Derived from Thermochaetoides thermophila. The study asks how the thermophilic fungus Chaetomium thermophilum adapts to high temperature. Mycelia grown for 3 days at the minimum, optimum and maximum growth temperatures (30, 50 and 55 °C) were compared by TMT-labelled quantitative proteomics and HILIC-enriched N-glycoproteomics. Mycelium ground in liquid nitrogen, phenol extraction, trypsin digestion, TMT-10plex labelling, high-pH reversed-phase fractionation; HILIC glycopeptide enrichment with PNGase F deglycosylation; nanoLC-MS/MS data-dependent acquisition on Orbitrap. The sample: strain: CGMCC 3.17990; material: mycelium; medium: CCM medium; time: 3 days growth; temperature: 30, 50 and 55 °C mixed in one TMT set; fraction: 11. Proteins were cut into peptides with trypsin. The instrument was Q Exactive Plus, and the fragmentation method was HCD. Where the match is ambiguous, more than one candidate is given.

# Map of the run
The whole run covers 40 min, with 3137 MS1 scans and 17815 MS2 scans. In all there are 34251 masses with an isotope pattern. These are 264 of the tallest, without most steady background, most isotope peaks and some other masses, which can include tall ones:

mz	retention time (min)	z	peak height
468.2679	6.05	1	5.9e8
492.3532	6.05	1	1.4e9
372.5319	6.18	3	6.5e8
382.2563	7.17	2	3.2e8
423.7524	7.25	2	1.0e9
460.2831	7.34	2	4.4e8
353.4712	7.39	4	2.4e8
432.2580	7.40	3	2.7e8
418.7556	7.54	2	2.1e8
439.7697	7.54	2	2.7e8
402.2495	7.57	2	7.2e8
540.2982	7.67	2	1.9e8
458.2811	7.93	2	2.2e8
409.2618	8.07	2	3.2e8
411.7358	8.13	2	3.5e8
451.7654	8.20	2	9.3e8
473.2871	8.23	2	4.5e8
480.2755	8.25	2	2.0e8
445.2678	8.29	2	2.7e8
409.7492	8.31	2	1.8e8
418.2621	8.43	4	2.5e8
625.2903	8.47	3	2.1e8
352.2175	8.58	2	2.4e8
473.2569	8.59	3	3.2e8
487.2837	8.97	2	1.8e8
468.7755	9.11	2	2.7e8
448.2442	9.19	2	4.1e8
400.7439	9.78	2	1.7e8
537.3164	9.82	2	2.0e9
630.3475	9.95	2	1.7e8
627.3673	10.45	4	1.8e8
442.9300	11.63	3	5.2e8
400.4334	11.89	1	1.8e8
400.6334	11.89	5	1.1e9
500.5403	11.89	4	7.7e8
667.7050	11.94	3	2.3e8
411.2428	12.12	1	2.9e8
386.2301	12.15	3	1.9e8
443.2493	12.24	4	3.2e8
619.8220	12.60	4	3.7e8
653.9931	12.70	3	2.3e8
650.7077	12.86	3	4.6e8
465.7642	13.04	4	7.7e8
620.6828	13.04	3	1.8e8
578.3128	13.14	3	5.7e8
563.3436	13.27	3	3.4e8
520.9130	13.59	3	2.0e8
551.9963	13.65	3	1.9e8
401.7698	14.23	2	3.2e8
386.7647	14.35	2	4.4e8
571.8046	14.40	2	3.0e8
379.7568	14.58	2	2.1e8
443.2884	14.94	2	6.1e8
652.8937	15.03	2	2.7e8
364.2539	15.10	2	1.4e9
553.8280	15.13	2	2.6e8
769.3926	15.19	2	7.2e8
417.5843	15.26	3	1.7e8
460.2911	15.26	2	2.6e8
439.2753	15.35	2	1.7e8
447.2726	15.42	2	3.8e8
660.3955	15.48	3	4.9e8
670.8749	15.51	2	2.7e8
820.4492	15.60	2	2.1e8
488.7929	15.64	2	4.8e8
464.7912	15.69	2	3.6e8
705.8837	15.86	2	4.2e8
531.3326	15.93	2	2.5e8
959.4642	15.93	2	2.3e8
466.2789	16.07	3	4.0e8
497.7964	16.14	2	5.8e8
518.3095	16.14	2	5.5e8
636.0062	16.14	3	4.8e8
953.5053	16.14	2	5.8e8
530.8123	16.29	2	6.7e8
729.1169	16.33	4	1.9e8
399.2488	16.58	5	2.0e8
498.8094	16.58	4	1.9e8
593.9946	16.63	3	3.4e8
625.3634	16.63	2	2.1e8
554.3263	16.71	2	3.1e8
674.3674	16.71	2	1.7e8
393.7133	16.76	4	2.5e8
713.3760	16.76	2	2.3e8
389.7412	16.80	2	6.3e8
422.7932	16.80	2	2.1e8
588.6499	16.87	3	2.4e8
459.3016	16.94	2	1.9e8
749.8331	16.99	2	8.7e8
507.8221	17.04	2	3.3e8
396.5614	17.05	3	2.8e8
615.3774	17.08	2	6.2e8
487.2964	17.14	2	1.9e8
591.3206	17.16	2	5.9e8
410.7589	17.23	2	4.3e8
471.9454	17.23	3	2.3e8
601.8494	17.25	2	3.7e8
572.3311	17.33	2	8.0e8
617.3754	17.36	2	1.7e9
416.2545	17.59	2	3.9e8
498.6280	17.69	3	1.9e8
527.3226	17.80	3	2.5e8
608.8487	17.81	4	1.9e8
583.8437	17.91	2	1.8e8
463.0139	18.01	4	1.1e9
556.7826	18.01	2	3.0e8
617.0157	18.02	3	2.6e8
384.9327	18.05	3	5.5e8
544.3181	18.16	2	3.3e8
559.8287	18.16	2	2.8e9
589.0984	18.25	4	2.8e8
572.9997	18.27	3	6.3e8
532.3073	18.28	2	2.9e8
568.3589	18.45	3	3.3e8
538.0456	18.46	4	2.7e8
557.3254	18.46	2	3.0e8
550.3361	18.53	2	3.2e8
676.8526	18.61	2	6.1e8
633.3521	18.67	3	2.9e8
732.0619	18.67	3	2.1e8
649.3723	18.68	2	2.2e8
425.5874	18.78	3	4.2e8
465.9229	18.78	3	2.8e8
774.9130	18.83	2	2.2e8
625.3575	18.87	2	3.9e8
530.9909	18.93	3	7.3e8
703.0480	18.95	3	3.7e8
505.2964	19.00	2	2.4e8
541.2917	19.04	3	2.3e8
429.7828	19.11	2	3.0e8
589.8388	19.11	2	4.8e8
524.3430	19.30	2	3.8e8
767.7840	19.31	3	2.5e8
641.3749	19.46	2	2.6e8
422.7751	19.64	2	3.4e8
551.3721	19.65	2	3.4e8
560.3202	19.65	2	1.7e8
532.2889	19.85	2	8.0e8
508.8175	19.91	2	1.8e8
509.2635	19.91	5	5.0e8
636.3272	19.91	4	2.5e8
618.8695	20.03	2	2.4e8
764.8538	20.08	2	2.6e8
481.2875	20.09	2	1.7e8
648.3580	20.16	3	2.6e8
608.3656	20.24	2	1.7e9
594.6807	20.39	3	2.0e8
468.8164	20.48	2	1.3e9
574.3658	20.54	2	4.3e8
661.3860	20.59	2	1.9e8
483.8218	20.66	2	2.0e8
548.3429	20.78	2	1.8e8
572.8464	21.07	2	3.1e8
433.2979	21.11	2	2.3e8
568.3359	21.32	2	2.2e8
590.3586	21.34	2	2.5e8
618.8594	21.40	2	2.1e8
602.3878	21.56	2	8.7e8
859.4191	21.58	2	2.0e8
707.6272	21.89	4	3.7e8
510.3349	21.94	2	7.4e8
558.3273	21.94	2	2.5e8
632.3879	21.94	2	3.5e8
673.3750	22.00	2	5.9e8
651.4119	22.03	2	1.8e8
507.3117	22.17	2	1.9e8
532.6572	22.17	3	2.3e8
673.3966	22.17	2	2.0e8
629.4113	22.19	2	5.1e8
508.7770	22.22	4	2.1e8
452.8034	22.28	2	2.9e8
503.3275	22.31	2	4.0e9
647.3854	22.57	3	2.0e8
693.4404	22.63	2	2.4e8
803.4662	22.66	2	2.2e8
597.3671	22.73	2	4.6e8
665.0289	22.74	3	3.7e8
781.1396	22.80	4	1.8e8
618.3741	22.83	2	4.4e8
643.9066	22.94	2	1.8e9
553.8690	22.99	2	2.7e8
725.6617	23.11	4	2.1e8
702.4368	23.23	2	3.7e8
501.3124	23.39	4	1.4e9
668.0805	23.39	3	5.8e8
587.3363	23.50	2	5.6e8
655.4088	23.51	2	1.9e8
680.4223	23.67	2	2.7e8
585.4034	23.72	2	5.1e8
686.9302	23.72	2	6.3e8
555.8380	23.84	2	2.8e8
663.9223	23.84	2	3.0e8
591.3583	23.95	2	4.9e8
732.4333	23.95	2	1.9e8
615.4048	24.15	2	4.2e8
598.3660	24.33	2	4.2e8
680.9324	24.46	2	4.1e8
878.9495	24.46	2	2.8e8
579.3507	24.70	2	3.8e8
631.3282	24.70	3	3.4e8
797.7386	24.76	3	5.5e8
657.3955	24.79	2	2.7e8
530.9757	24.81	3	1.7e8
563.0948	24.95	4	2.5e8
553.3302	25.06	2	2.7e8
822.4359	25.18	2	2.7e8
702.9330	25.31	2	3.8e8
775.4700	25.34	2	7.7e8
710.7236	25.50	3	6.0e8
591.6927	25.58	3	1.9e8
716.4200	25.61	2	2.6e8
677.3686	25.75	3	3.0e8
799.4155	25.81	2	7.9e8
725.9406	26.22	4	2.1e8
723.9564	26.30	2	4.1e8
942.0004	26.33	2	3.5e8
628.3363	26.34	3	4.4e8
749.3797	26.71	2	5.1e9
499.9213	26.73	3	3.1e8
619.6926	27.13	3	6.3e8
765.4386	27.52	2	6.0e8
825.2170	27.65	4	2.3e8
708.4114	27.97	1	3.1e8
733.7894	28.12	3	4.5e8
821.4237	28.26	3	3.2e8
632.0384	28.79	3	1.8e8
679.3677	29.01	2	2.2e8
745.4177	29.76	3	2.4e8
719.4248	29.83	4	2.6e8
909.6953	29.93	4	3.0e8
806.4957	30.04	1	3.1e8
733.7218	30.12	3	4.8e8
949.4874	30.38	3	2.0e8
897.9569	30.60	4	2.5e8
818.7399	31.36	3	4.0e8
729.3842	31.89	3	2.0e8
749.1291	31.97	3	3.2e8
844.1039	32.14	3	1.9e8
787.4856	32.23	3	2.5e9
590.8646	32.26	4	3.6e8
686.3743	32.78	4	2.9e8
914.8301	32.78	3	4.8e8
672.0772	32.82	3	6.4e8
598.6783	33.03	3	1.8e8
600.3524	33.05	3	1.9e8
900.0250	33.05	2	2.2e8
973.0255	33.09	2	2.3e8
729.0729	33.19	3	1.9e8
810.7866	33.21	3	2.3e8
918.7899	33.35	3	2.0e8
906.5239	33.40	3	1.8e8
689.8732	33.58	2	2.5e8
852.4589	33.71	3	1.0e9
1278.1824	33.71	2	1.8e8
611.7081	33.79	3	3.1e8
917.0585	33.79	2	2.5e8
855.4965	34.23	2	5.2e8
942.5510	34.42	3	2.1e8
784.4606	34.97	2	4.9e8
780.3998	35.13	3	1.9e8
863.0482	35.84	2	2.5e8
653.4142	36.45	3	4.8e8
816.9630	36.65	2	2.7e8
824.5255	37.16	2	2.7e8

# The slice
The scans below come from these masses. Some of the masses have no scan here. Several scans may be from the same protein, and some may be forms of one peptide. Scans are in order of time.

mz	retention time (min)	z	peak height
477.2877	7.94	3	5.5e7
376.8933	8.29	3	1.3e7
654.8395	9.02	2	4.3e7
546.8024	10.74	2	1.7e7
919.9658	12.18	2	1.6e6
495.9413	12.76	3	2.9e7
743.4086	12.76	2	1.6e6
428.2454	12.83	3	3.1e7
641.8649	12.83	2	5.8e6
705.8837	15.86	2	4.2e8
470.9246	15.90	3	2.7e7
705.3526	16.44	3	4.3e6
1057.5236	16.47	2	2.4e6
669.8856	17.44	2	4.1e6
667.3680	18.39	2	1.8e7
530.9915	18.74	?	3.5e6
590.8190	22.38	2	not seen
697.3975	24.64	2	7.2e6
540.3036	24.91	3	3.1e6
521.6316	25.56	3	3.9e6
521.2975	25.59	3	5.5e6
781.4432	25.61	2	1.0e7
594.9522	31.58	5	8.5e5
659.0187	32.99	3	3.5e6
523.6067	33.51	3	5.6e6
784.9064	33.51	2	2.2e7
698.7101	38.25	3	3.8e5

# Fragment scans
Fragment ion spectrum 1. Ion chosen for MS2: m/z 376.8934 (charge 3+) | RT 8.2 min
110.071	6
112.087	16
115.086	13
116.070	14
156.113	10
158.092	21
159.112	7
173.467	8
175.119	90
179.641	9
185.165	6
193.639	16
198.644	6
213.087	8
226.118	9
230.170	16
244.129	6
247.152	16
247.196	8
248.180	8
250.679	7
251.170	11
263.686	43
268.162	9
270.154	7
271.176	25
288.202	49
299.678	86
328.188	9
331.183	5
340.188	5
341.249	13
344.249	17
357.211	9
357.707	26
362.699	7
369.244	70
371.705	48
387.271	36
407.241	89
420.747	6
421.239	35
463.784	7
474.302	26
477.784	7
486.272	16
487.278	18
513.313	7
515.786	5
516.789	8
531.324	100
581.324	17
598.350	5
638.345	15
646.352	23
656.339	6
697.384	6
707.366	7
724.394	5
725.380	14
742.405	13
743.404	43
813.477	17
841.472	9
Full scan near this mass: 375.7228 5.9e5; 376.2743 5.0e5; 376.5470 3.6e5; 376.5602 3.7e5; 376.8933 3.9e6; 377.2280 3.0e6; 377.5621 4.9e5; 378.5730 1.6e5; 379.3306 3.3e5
Sequence: unidentified

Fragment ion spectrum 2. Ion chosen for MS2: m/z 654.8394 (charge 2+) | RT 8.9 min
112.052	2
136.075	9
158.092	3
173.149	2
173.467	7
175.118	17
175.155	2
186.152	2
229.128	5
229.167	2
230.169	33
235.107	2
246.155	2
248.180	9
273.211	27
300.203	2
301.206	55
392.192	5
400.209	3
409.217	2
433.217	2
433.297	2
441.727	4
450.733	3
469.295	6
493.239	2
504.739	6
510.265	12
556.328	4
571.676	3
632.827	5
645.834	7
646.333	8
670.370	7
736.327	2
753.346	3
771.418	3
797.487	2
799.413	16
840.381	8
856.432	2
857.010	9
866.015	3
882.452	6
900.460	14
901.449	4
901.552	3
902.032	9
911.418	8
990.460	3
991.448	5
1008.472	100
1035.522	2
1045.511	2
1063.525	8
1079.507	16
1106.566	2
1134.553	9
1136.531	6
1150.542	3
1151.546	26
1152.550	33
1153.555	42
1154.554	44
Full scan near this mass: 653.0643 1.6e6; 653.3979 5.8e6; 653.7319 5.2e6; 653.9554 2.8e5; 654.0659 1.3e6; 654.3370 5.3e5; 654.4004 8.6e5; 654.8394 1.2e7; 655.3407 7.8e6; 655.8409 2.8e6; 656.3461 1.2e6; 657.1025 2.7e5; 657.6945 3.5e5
Sequence: [+229.1629]-APASNETYAR
Estimated probability: 0.99
Labelled peaks:
175.118: y1
246.155: y2
409.217: y3
510.265: y4
753.346: y6
840.381: y7
911.418: y8
1008.472: y9
504.739: y9^2
301.206: b1
469.295: b3
556.328: b4
670.370: b5
799.413: b6
900.460: b7
1063.525: b8
1134.553: b9
158.092: y1-17
229.128: y2-17
392.192: y3-17
493.239: y4-17
736.327: y6-17
990.460: y9-18
991.448: y9-17
882.452: b7-18
1045.511: b8-18
273.211: a1
771.418: a6
1035.522: a8
1106.566: a9
645.834: parent-18^2
235.107: internal YA
136.075: imm Y
230.169: cleaved tag
646.333: parent-18^2+i

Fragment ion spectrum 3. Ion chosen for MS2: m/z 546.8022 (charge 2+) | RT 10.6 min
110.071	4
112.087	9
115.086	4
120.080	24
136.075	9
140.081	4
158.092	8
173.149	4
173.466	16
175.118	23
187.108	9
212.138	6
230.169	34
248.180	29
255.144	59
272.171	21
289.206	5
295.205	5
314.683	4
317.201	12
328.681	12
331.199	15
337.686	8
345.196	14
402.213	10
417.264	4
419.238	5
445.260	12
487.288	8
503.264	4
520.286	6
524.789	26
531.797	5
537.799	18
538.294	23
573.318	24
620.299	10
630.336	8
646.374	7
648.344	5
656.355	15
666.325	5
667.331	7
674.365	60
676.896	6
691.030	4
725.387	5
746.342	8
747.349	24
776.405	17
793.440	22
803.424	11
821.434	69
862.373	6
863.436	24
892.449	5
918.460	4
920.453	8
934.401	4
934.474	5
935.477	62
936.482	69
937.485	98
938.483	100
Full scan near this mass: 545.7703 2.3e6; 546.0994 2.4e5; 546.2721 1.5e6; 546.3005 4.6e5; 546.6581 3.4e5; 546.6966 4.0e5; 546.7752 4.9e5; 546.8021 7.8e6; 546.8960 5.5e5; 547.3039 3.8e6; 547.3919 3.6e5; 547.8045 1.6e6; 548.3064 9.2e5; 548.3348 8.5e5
Sequence: [+229.1629]-SQQTFPR
Estimated probability: 0.99
Labelled peaks:
175.118: y1
272.171: y2
419.238: y3
520.286: y4
648.344: y5
776.405: y6
317.201: b1
445.260: b2
573.318: b3
674.365: b4
821.434: b5
158.092: y1-17
255.144: y2-17
402.213: y3-17
503.264: y4-17
630.336: y5-18
656.355: b4-18
803.424: b5-18
289.206: a1
417.264: a2
646.374: a4
793.440: a5
537.799: parent-18^2
538.294: parent-17^2
112.087: imm R-17
120.080: imm F
230.169: cleaved tag

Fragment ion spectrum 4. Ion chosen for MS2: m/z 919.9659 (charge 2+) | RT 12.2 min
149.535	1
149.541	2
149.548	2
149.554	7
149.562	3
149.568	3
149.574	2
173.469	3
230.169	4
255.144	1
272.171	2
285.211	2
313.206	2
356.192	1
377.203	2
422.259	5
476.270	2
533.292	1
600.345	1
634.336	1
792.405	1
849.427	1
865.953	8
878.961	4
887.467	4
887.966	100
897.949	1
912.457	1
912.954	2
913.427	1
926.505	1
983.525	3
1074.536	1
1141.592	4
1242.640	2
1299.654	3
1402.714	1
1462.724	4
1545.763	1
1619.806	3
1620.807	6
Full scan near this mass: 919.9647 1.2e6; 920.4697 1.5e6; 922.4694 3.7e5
Sequence: [+229.1629]-M[+15.9949]YGTGTGPQTGAVTPR
Estimated probability: 0.90
Labelled peaks:
272.171: y2
600.345: y6
926.505: y9
983.525: y10
1141.592: y12
1242.640: y13
1299.654: y14
1462.724: y15
377.203: b1
913.427: b7
255.144: y2-17
356.192: y3-17
476.270: b2-64
533.292: b3-64
634.336: b4-64
792.405: b6-64
849.427: b7-64
1074.536: b9-64
1402.714: b13-64
887.966: parent-64^2
230.169: cleaved tag

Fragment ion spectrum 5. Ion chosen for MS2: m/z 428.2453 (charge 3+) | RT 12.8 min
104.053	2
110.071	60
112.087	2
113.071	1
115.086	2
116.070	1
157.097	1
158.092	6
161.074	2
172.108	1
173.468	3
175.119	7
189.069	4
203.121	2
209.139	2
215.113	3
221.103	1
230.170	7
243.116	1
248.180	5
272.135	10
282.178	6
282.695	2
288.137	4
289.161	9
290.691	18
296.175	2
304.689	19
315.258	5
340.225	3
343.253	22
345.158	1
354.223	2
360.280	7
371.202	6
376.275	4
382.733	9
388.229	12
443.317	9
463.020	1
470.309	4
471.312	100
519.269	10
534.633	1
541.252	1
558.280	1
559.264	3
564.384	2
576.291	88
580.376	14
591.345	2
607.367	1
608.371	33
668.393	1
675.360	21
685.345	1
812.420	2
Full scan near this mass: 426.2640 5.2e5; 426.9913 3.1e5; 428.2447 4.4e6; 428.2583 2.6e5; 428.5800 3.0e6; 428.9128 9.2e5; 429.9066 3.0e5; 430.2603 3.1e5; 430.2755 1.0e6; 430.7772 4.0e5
Sequence: [+229.1629]-LQHVGMVGGR
Estimated probability: 0.99
Labelled peaks:
175.119: y1
289.161: y3
388.229: y4
519.269: y5
576.291: y6
675.360: y7
812.420: y8
343.253: b1
471.312: b2
608.371: b3
304.689: b3^2
354.223: b4^2
382.733: b5^2
158.092: y1-17
215.113: y2-17
272.135: y3-17
371.202: y4-17
559.264: y6-17
591.345: b3-17
296.175: b3-17^2
315.258: a1
443.317: a2
580.376: a3
157.097: internal VG
161.074: internal GM-28
189.069: internal GM
288.137: internal VGM
345.158: internal GMVG
104.053: imm M
110.071: imm H
112.087: imm R-17
230.170: cleaved tag

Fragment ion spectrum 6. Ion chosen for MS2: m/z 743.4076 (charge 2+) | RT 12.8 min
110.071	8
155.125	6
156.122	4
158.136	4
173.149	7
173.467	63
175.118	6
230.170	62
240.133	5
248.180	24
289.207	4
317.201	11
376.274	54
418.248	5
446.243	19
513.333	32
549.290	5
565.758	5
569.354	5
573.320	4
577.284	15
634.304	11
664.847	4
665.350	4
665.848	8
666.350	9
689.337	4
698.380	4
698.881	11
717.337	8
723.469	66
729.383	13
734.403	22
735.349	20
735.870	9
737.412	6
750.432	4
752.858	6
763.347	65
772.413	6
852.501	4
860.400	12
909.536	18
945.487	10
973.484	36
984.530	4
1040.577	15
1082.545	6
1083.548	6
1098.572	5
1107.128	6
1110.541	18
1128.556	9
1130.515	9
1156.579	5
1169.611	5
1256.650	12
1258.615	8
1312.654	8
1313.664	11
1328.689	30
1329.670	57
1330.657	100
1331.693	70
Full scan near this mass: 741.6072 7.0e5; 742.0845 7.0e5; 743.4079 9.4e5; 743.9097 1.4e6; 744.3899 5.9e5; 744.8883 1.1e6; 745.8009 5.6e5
Sequence: [+229.1629]-SEMGEPIHK[+229.1629]
Estimated probability: 0.99
Labelled peaks:
376.274: y1
513.333: y2
723.469: y4
909.536: y6
1040.577: y7
1169.611: y8
317.201: b1
446.243: b2
577.284: b3
634.304: b4
763.347: b5
860.400: b6
973.484: b7
1110.541: b8
289.207: a1
418.248: a2
549.290: a3
735.349: a5
945.487: a7
1082.545: a8
734.403: parent-18^2
110.071: imm H
230.170: cleaved tag
1083.548: a8+i

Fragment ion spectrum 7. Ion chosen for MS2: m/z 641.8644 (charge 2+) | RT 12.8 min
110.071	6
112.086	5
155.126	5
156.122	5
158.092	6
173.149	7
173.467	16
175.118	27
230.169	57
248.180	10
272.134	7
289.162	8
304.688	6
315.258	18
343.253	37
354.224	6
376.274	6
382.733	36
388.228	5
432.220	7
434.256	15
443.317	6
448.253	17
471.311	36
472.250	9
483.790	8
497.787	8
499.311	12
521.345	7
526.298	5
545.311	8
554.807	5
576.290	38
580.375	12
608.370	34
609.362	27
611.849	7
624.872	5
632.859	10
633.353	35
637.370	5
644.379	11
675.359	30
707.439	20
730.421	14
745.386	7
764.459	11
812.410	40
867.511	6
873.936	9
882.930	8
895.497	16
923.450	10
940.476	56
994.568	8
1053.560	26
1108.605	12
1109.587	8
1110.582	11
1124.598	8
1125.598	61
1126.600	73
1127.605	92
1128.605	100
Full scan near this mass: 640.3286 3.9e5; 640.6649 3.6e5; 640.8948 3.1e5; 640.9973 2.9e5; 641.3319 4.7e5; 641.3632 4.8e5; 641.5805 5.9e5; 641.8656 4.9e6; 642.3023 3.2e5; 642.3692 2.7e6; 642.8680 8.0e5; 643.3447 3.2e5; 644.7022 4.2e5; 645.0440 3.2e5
Same neutral mass as scan 5, at another charge and at about the same time. Recurring here: scan 5's b3, b5^2, y1, y3, y4, y6, y7 and y8.
Sequence: [+229.1629]-LQHVGMVGGR
Estimated probability: 0.99
Labelled peaks:
175.118: y1
289.162: y3
388.228: y4
576.290: y6
675.359: y7
812.410: y8
940.476: y9
343.253: b1
471.311: b2
608.370: b3
707.439: b4
764.459: b5
382.733: b5^2
895.497: b6
448.253: b6^2
994.568: b7
497.787: b7^2
526.298: b8^2
1108.605: b9
554.807: b9^2
158.092: y1-17
272.134: y3-17
923.450: y9-17
315.258: a1
443.317: a2
580.375: a3
632.859: parent-18^2
633.353: parent-17^2
110.071: imm H
112.086: imm R-17
230.169: cleaved tag

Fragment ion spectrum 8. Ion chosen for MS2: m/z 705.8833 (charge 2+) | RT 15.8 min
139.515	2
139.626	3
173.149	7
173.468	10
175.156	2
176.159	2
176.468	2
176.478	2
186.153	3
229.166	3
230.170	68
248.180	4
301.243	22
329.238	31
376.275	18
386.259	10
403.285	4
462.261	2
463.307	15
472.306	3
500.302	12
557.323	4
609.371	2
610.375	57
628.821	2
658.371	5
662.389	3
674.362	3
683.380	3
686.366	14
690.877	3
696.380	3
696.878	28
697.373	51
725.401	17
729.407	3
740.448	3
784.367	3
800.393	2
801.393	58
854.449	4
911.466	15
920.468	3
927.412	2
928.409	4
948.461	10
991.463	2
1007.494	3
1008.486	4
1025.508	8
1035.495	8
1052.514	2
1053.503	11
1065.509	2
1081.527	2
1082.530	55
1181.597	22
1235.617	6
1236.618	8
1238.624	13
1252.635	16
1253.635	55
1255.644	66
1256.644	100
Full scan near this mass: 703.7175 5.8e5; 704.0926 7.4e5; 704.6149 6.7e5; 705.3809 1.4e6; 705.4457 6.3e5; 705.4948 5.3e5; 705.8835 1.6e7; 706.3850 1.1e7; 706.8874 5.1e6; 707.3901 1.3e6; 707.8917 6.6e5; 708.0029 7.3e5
Sequence: [+229.1629]-VGNGEDFSK[+229.1629]
Estimated probability: 0.99
Labelled peaks:
376.275: y1
463.307: y2
610.375: y3
725.401: y4
854.449: y5
911.466: y6
1025.508: y7
1082.530: y8
329.238: b1
386.259: b2
500.302: b3
557.323: b4
686.366: b5
801.393: b6
948.461: b7
1035.495: b8
1007.494: y7-18
1008.486: y7-17
1065.509: y8-17
784.367: b6-17
301.243: a1
472.306: a3
658.371: a5
920.468: a7
696.878: parent-18^2
697.373: parent-17^2
230.170: cleaved tag

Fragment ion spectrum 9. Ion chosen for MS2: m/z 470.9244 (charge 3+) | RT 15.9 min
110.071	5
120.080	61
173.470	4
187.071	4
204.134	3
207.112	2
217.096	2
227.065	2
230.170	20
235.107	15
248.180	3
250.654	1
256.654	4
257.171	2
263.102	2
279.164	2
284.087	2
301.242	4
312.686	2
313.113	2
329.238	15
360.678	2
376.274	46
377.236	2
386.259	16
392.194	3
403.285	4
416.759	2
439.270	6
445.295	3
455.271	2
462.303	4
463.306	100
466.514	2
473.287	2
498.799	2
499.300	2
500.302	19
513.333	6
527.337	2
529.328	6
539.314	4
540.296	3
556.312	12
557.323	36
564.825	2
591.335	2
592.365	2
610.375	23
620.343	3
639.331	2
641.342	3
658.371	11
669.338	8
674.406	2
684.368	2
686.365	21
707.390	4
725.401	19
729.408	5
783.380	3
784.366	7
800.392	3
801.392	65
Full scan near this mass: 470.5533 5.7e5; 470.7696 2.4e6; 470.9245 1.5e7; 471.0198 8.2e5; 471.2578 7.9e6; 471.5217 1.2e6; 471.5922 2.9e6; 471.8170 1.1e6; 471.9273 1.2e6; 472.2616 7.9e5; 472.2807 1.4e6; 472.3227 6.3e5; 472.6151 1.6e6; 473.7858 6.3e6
Same neutral mass as scan 8, in a different charge state and at about the same time. The peaks in common include scan 8's b3, b4, b5, b6, y1, y2, y3 and y4.
Sequence: [+229.1629]-VGNGEDFSK[+229.1629]
Estimated probability: 0.99
Labelled peaks:
376.274: y1
463.306: y2
610.375: y3
725.401: y4
329.238: b1
386.259: b2
500.302: b3
557.323: b4
686.365: b5
801.392: b6
445.295: y2-18
592.365: y3-18
707.390: y4-18
539.314: b4-18
540.296: b4-17
669.338: b5-17
783.380: b6-18
784.366: b6-17
301.242: a1
529.328: a4
658.371: a5
187.071: internal GE
207.112: internal FS-28
217.096: internal FS-18
235.107: internal FS
263.102: internal DF
120.080: imm F
230.170: cleaved tag

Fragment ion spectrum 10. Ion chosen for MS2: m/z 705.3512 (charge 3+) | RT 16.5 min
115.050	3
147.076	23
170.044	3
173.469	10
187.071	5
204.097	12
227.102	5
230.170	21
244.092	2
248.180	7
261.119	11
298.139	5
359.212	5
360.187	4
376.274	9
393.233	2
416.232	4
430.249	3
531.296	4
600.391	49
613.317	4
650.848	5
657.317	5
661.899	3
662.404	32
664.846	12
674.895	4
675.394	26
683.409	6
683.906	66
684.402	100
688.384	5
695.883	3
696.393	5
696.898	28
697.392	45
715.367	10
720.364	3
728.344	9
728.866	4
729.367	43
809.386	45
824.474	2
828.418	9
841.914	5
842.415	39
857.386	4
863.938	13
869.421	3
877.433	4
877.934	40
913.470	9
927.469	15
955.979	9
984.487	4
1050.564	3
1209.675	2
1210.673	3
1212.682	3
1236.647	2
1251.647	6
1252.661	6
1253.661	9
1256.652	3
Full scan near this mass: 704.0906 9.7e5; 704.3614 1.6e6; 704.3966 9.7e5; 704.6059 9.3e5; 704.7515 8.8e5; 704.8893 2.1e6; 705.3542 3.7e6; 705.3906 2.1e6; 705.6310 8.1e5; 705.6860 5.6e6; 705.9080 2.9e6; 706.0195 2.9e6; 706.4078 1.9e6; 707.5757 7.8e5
Sequence: [+229.1629]-YGYDENK[+229.1629]EPEAVGGQ
Estimated probability: 0.99
Labelled peaks:
147.076: y1
204.097: y2
261.119: y3
360.187: y4
657.317: y7
393.233: b1
613.317: b3
728.344: b4
857.386: b5
664.846: b7^2
729.367: b8^2
842.415: b10^2
877.934: b11^2
927.469: b12^2
955.979: b13^2
984.487: b14^2
187.071: y2-17
244.092: y3-17
720.364: b8-18^2
869.421: b11-17^2
298.139: internal PEA
230.170: cleaved tag

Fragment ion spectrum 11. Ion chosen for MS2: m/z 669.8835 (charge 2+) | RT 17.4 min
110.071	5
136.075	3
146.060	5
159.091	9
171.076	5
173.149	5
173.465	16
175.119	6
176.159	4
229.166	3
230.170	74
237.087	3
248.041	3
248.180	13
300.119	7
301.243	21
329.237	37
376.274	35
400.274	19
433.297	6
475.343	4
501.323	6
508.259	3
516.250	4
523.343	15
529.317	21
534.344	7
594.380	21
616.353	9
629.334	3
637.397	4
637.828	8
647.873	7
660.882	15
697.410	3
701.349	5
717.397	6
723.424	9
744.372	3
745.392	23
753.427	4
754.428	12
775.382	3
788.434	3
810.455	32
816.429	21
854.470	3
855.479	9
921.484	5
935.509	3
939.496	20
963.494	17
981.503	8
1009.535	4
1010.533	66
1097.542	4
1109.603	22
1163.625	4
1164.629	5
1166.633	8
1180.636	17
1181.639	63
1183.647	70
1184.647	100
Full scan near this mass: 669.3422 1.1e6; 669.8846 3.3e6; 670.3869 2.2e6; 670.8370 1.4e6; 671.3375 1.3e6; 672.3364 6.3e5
Sequence: [+229.1629]-VAQ[+0.9840]SEAFK[+229.1629]
Estimated probability: 0.99
Labelled peaks:
376.274: y1
523.343: y2
594.380: y3
723.424: y4
810.455: y5
939.496: y6
1010.533: y7
329.237: b1
400.274: b2
529.317: b3
616.353: b4
745.392: b5
816.429: b6
963.494: b7
921.484: y6-18
301.243: a1
501.323: a3
717.397: a5
788.434: a6
660.882: parent-18^2
230.170: cleaved tag

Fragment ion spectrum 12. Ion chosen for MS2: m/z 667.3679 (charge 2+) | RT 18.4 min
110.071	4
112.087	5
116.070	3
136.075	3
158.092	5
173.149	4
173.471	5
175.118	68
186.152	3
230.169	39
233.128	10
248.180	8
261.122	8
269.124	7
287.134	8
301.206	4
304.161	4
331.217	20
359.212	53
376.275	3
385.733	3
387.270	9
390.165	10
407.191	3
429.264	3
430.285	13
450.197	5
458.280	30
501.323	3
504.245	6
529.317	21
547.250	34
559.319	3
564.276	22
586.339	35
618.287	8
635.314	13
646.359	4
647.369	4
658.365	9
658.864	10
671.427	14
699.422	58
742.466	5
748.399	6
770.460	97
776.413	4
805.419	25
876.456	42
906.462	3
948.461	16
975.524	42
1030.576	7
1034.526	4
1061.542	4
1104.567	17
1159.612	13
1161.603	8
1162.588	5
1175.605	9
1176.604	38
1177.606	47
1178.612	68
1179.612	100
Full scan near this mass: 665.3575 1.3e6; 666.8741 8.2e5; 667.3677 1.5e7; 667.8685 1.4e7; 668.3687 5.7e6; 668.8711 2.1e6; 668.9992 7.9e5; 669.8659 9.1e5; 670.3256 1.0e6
Sequence: [+229.1629]-EVAGLAPYER
Estimated probability: 0.99
Labelled peaks:
175.118: y1
304.161: y2
564.276: y4
635.314: y5
748.399: y6
805.419: y7
876.456: y8
975.524: y9
359.212: b1
458.280: b2
529.317: b3
586.339: b4
699.422: b5
770.460: b6
1030.576: b8
1159.612: b9
158.092: y1-17
287.134: y2-17
450.197: y3-17
547.250: y4-17
618.287: y5-17
331.217: a1
430.285: a2
501.323: a3
671.427: a5
742.466: a6
658.365: parent-18^2
233.128: internal PY-28
261.122: internal PY
390.165: internal PYE
112.087: imm R-17
136.075: imm Y
230.169: cleaved tag
658.864: parent-18^2+i

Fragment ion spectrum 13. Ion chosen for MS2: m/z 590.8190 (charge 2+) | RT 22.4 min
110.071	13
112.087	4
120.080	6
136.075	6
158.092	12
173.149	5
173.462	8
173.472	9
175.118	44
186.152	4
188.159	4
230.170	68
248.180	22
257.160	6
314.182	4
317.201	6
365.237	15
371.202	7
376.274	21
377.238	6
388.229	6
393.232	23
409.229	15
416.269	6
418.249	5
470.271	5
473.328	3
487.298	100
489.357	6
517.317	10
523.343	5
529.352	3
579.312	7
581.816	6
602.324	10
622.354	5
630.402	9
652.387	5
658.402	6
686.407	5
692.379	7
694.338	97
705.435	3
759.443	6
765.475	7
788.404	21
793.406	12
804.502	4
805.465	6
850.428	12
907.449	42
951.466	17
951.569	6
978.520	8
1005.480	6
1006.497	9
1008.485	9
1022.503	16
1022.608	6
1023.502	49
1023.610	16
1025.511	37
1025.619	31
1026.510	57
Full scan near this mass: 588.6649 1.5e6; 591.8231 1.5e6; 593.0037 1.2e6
Sequence: [+229.1629]-YWDVGGVR
Estimated probability: 0.99
Labelled peaks:
175.118: y1
388.229: y4
487.298: y5
602.324: y6
788.404: y7
393.232: b1
579.312: b2
694.338: b3
793.406: b4
850.428: b5
907.449: b6
158.092: y1-17
257.160: y2-17
314.182: y3-17
371.202: y4-17
470.271: y5-17
365.237: a1
581.816: parent-18^2
112.087: imm R-17
136.075: imm Y
230.170: cleaved tag

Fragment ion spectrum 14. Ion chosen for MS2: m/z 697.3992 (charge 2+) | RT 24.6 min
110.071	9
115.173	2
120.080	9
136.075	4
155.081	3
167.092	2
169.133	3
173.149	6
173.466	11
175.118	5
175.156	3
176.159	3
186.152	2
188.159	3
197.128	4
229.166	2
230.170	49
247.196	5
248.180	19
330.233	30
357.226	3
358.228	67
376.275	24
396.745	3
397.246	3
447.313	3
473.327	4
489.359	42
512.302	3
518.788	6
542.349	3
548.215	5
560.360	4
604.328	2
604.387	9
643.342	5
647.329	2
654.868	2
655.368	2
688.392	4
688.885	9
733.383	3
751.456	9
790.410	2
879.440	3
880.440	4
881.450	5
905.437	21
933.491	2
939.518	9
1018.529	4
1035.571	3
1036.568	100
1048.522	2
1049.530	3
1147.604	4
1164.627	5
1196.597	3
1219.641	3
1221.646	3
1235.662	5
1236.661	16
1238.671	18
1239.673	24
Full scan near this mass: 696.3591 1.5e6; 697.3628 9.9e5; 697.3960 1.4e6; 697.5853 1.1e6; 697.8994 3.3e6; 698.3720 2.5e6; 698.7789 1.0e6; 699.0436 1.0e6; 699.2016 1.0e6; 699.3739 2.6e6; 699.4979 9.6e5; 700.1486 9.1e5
Sequence: [+229.1629]-QPGMFDLK[+229.1629]
Estimated probability: 0.99
Labelled peaks:
376.275: y1
489.359: y2
604.387: y3
751.456: y4
939.518: y6
1036.568: y7
518.788: y7^2
358.228: b1
512.302: b3
643.342: b4
790.410: b5
905.437: b6
1018.529: b7
330.233: a1
688.392: parent-18^2
688.885: parent-17^2
155.081: internal PG
548.215: internal PGMFD
120.080: imm F
230.170: cleaved tag

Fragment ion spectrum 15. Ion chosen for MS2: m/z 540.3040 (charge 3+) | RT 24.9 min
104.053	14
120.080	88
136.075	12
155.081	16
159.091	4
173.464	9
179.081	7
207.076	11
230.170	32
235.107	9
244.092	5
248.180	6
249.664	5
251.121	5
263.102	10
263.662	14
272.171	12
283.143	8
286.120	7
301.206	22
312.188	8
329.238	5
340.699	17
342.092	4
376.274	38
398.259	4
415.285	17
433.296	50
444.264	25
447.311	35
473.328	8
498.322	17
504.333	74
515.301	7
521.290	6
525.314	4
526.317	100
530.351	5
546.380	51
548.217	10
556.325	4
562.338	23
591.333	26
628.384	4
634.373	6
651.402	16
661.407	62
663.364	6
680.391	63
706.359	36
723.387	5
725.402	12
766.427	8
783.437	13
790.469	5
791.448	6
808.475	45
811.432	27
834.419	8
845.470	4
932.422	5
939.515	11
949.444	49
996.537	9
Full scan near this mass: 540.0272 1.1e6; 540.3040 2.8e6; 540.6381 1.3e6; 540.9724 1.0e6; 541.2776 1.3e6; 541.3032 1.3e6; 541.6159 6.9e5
Sequence: unassigned

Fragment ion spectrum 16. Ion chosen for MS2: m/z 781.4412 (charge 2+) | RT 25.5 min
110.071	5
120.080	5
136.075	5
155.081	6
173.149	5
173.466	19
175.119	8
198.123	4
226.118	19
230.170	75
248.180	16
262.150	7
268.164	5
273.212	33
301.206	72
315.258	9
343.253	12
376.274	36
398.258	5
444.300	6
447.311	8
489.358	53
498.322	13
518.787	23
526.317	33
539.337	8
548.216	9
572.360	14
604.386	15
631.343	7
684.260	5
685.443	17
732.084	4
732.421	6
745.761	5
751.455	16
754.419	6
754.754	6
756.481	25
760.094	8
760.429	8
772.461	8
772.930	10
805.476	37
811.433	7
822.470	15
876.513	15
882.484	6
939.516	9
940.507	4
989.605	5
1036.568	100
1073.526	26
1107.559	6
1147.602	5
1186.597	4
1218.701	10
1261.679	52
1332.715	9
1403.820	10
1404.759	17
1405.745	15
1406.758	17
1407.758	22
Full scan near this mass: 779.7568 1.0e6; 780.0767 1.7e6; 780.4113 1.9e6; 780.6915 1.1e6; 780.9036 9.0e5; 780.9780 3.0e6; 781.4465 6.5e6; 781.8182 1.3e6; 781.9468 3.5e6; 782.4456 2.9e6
Against scan 14, this peptide measures about 168.08 Da heavier. The peaks in common include scan 14's y1, y2, y3, y4, y6, y7 and y7^2. Moved by the same mass: that scan's b1 to 526.317 (b3 here), b4 to 811.433 (b6 here), b6 to 1073.526 (b8 here).
Sequence: [+229.1629]-APQPGMFDLK[+229.1629]
Estimated probability: 0.99
Labelled peaks:
376.274: y1
489.358: y2
604.386: y3
751.455: y4
939.516: y6
1036.568: y7
518.787: y7^2
1261.679: y9
631.343: y9^2
301.206: b1
398.258: b2
526.317: b3
811.433: b6
1073.526: b8
1147.602: y8-17
273.212: a1
498.322: a3
772.930: parent-17^2
155.081: internal PG
198.123: internal PQ-28
226.118: internal PQ
548.216: internal PGMFD
120.080: imm F
230.170: cleaved tag
Probable second peptide in the scan: [+229.1629]-ITQLAPNFAK[+229.1629], charge 2, m/z 780.98; its peaks: b2 444.300, y2 447.311, b3 572.360, b4 685.443, b5 756.481, y5 805.476, y6 876.513, y9 1218.701

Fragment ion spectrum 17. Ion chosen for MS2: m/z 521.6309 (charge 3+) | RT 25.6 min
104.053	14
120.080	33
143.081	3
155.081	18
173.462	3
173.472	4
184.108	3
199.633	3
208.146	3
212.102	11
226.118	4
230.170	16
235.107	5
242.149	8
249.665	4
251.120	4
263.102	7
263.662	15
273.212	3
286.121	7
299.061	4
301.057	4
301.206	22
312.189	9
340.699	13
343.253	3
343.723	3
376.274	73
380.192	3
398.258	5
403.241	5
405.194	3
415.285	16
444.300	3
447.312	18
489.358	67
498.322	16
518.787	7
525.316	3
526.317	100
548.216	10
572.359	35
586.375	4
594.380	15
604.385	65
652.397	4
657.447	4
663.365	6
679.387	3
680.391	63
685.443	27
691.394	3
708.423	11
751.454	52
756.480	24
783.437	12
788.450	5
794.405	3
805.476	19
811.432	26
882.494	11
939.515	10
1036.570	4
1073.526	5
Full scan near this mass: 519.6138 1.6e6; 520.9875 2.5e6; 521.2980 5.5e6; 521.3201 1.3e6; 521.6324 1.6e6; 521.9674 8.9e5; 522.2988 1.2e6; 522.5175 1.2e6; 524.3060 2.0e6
Sequence: [+229.1629]-APQPGMFDLK[+229.1629] via the M+1 peak
Estimated probability: 0.99
Labelled peaks:
376.274: y1
489.358: y2
604.385: y3
751.454: y4
882.494: y5
939.515: y6
1036.570: y7
518.787: y7^2
301.206: b1
398.258: b2
526.317: b3
680.391: b5
811.432: b6
1073.526: b8
586.375: y3-18
663.365: b5-17
794.405: b6-17
273.212: a1
498.322: a3
652.397: a5
783.437: a6
155.081: internal PG
226.118: internal PQ
235.107: internal FD-28
263.102: internal FD
286.121: internal PGM
380.192: internal PQPG
548.216: internal PGMFD
104.053: imm M
120.080: imm F
230.170: cleaved tag

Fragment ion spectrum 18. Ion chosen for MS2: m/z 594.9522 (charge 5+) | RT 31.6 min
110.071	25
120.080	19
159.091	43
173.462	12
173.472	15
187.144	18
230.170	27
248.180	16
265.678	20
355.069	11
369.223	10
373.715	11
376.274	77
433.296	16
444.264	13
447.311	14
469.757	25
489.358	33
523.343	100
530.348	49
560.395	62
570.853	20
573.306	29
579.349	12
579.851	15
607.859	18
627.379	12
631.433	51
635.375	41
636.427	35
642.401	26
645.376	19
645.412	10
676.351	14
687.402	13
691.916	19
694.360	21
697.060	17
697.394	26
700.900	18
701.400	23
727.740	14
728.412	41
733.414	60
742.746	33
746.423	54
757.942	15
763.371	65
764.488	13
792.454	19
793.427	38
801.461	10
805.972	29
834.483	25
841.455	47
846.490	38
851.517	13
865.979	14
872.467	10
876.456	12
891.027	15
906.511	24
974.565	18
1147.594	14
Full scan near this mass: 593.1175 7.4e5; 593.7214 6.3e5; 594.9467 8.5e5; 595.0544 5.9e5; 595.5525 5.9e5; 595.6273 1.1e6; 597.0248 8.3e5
Sequence: [+229.1629]-VDEPIK[+229.1629]EILDGIHNGHIAALK[+229.1629] via the M+1 peak
Estimated probability: 0.85
Not ruled out: [+229.1629]-VDEPIK[+229.1629]EILDGIHN[+0.9840]GHIAALK[+229.1629], probability 0.10
Labelled peaks (first sequence):
376.274: y1
489.358: y2
560.395: y3
631.433: y4
444.264: b2
573.306: b3
570.853: b6^2
635.375: b7^2
691.916: b8^2
805.972: b10^2
834.483: b11^2
891.027: b12^2
697.060: b15^3
742.746: b16^3
906.511: y15-18^2
110.071: imm H
230.170: cleaved tag
697.394: b15^3+i

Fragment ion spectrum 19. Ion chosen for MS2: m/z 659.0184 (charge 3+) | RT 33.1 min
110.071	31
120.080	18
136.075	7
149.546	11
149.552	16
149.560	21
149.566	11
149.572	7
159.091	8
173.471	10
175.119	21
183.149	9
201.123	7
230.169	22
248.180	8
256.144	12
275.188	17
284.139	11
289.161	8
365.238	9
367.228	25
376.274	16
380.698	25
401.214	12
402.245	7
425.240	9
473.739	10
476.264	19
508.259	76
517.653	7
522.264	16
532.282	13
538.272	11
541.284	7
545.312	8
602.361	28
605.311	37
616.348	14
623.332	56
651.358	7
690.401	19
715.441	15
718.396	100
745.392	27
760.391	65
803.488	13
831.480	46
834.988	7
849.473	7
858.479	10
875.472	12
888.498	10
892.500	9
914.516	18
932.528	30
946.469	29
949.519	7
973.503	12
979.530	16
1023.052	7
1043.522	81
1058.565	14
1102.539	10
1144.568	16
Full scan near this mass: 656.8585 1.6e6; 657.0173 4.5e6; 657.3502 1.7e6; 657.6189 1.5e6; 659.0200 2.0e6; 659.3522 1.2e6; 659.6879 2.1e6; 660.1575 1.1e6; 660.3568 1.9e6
Sequence: [+229.1629]-YDPLLTPWHFMVAR
Estimated probability: 0.99
Labelled peaks:
175.119: y1
476.264: y4
623.332: y5
760.391: y6
380.698: y6^2
946.469: y7
473.739: y7^2
1043.522: y8
522.264: y8^2
1144.568: y9
508.259: b2
605.311: b3
718.396: b4
831.480: b5
932.528: b6
914.516: b6-18
365.238: a1
690.401: a4
803.488: a5
256.144: internal PW-28
284.139: internal PW
110.071: imm H
120.080: imm F
136.075: imm Y
159.091: imm W
230.169: cleaved tag

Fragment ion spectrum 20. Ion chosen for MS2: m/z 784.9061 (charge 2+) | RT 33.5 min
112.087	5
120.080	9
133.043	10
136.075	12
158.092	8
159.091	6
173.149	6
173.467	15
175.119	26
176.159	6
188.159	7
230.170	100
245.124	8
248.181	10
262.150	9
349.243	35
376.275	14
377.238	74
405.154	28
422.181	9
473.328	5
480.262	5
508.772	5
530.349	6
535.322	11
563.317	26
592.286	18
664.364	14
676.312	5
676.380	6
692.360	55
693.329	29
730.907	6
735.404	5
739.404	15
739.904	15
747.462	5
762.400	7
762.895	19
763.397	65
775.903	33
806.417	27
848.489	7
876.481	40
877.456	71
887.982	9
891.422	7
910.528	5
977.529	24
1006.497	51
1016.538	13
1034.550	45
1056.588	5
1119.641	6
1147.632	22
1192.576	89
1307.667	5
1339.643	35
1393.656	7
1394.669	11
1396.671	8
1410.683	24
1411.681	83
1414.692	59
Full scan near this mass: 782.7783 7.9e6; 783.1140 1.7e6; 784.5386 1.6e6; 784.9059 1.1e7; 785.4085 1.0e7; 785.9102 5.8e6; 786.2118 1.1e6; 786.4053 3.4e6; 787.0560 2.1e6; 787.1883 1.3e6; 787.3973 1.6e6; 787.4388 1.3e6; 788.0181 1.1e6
Sequence: [+229.1629]-FWEALTGIC[+57.0215]SR
Estimated probability: 0.99
Labelled peaks:
175.119: y1
262.150: y2
422.181: y3
592.286: y5
693.329: y6
806.417: y7
877.456: y8
1006.497: y9
1192.576: y10
377.238: b1
563.317: b2
692.360: b3
763.397: b4
876.481: b5
977.529: b6
1034.550: b7
1147.632: b8
1307.667: b9
158.092: y1-17
245.124: y2-17
405.154: y3-17
676.312: y6-17
1016.538: b7-18
349.243: a1
535.322: a2
664.364: a3
735.404: a4
848.489: a5
1119.641: a8
775.903: parent-18^2
112.087: imm R-17
120.080: imm F
133.043: imm C(cam)
159.091: imm W
230.170: cleaved tag

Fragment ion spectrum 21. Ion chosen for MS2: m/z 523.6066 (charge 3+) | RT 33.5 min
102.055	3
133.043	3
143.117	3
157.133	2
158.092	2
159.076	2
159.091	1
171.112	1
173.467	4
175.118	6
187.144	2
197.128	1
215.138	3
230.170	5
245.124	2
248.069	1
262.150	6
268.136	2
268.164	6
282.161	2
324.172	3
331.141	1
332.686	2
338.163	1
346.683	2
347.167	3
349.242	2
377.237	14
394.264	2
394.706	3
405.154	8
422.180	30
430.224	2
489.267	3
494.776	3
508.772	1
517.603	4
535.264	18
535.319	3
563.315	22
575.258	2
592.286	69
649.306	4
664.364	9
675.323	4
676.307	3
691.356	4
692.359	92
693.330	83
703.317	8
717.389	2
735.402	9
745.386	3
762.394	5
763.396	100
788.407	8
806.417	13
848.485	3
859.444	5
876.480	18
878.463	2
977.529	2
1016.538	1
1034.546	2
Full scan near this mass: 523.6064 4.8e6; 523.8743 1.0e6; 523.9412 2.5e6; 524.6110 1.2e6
Same neutral mass as scan 20, at another charge and at about the same time. Recurring here: scan 20's b6, b7, y1, y2, y3, y5, y6 and y7.
Sequence: [+229.1629]-FWEALTGIC[+57.0215]SR
Estimated probability: 0.99
Labelled peaks:
175.118: y1
262.150: y2
422.180: y3
535.264: y4
268.136: y4^2
592.286: y5
693.330: y6
347.167: y6^2
806.417: y7
377.237: b1
563.315: b2
692.359: b3
763.396: b4
876.480: b5
977.529: b6
1034.546: b7
158.092: y1-17
245.124: y2-17
405.154: y3-17
575.258: y5-17
675.323: y6-18
676.307: y6-17
338.163: y6-18^2
788.407: y7-18
394.706: y7-18^2
859.444: y8-18
430.224: y8-18^2
745.386: b4-18
1016.538: b7-18
349.242: a1
535.319: a2
664.364: a3
735.402: a4
848.485: a5
517.603: parent-18^3
143.117: internal GI-28
159.076: internal TG
171.112: internal GI
187.144: internal LT-28
197.128: internal LT-18
215.138: internal LT
248.069: internal C[+57.0215]S
331.141: internal GIC[+57.0215]
102.055: imm E
133.043: imm C(cam)
159.091: imm W
230.170: cleaved tag

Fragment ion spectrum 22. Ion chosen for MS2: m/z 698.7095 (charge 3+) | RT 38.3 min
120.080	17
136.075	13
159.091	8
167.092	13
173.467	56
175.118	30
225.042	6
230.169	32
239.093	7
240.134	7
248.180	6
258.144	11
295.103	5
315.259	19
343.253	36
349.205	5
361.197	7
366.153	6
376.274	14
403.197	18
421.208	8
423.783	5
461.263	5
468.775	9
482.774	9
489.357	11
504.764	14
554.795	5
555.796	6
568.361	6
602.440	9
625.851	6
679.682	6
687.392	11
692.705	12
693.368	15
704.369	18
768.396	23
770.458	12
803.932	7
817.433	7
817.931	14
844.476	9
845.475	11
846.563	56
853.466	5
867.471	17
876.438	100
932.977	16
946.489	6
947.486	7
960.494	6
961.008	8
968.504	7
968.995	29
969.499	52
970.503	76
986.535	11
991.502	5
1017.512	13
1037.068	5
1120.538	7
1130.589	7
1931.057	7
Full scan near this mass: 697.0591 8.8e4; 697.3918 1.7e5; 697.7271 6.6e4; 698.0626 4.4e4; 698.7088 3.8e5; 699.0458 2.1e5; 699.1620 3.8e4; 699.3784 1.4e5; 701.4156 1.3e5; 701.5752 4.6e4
Sequence: not identified

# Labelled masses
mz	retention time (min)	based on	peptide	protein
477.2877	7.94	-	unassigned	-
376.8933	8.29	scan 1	unassigned	-
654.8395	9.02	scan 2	[+229.1629]-APASNETYAR	Fatty acid synthase subunit beta (G0S867)
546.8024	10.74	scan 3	[+229.1629]-SQQTFPR	Fatty acid synthase subunit beta (G0S867)
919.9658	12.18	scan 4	[+229.1629]-M[+15.9949]YGTGTGPQTGAVTPR	Fatty acid synthase subunit beta (G0S867)
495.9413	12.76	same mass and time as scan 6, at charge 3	[+229.1629]-SEMGEPIHK[+229.1629]	Fatty acid synthase subunit beta (G0S867)
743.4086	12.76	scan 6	[+229.1629]-SEMGEPIHK[+229.1629]	Fatty acid synthase subunit beta (G0S867)
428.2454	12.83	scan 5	[+229.1629]-LQHVGMVGGR	Fatty acid synthase subunit beta (G0S867)
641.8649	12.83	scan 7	[+229.1629]-LQHVGMVGGR	Fatty acid synthase subunit beta (G0S867)
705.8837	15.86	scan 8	[+229.1629]-VGNGEDFSK[+229.1629]	Putative fatty acid binding protein (G0S8K5)
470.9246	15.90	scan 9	[+229.1629]-VGNGEDFSK[+229.1629]	Putative fatty acid binding protein (G0S8K5)
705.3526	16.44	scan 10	[+229.1629]-YGYDENK[+229.1629]EPEAVGGQ	Putative fatty acid binding protein (G0S8K5)
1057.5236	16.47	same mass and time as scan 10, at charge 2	[+229.1629]-YGYDENK[+229.1629]EPEAVGGQ	Putative fatty acid binding protein (G0S8K5)
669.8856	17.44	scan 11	[+229.1629]-VAQ[+0.9840]SEAFK[+229.1629]	Putative fatty acid binding protein (G0S8K5)
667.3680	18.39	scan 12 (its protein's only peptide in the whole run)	[+229.1629]-EVAGLAPYER	60S ribosomal protein L36 (G0SBN1) (rests on one peptide)
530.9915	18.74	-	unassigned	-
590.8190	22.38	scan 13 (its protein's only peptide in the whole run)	[+229.1629]-YWDVGGVR	Xaa-Pro aminopeptidase (G0S5L9) (rests on one peptide)
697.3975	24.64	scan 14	[+229.1629]-QPGMFDLK[+229.1629]	Putative fatty acid binding protein (G0S8K5)
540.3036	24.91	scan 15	unassigned	-
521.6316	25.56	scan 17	[+229.1629]-APQPGMFDLK[+229.1629] via the M+1 peak	Putative fatty acid binding protein (G0S8K5)
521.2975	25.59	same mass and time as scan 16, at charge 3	[+229.1629]-APQPGMFDLK[+229.1629]	Putative fatty acid binding protein (G0S8K5)
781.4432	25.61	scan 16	[+229.1629]-APQPGMFDLK[+229.1629]	Putative fatty acid binding protein (G0S8K5)
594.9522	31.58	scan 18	[+229.1629]-VDEPIK[+229.1629]EILDGIHNGHIAALK[+229.1629] via the M+1 peak	Fatty acid synthase subunit beta (G0S867)
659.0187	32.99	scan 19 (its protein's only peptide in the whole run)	[+229.1629]-YDPLLTPWHFMVAR	F-box domain-containing protein (G0S8L6) (rests on one peptide)
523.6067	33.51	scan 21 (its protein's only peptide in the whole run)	[+229.1629]-FWEALTGIC[+57.0215]SR	Target of rapamycin complex subunit LST8 (G0SE76) (rests on one peptide)
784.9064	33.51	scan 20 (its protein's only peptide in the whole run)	[+229.1629]-FWEALTGIC[+57.0215]SR	Target of rapamycin complex subunit LST8 (G0SE76) (rests on one peptide)
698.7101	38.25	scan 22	unassigned	-

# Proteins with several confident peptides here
- Scans 2, 3, 4, 5, 6, 7 and 18: 6 peptides of Fatty acid synthase subunit beta (CTHT_0037750, G0S867, Chaetomium thermophilum). These scans cover residues 1-16, 322-328, 860-868, 1080-1100, 1576-1585 and 1656-1665 of its 2122 residues.
- Scans 8, 9, 10, 11, 14, 16 and 17: 5 peptides of Putative fatty acid binding protein (CTHT_0038410, G0S8K5, Chaetomium thermophilum). These scans cover residues 2-9, 36-54 and 90-104 of its 104 residues.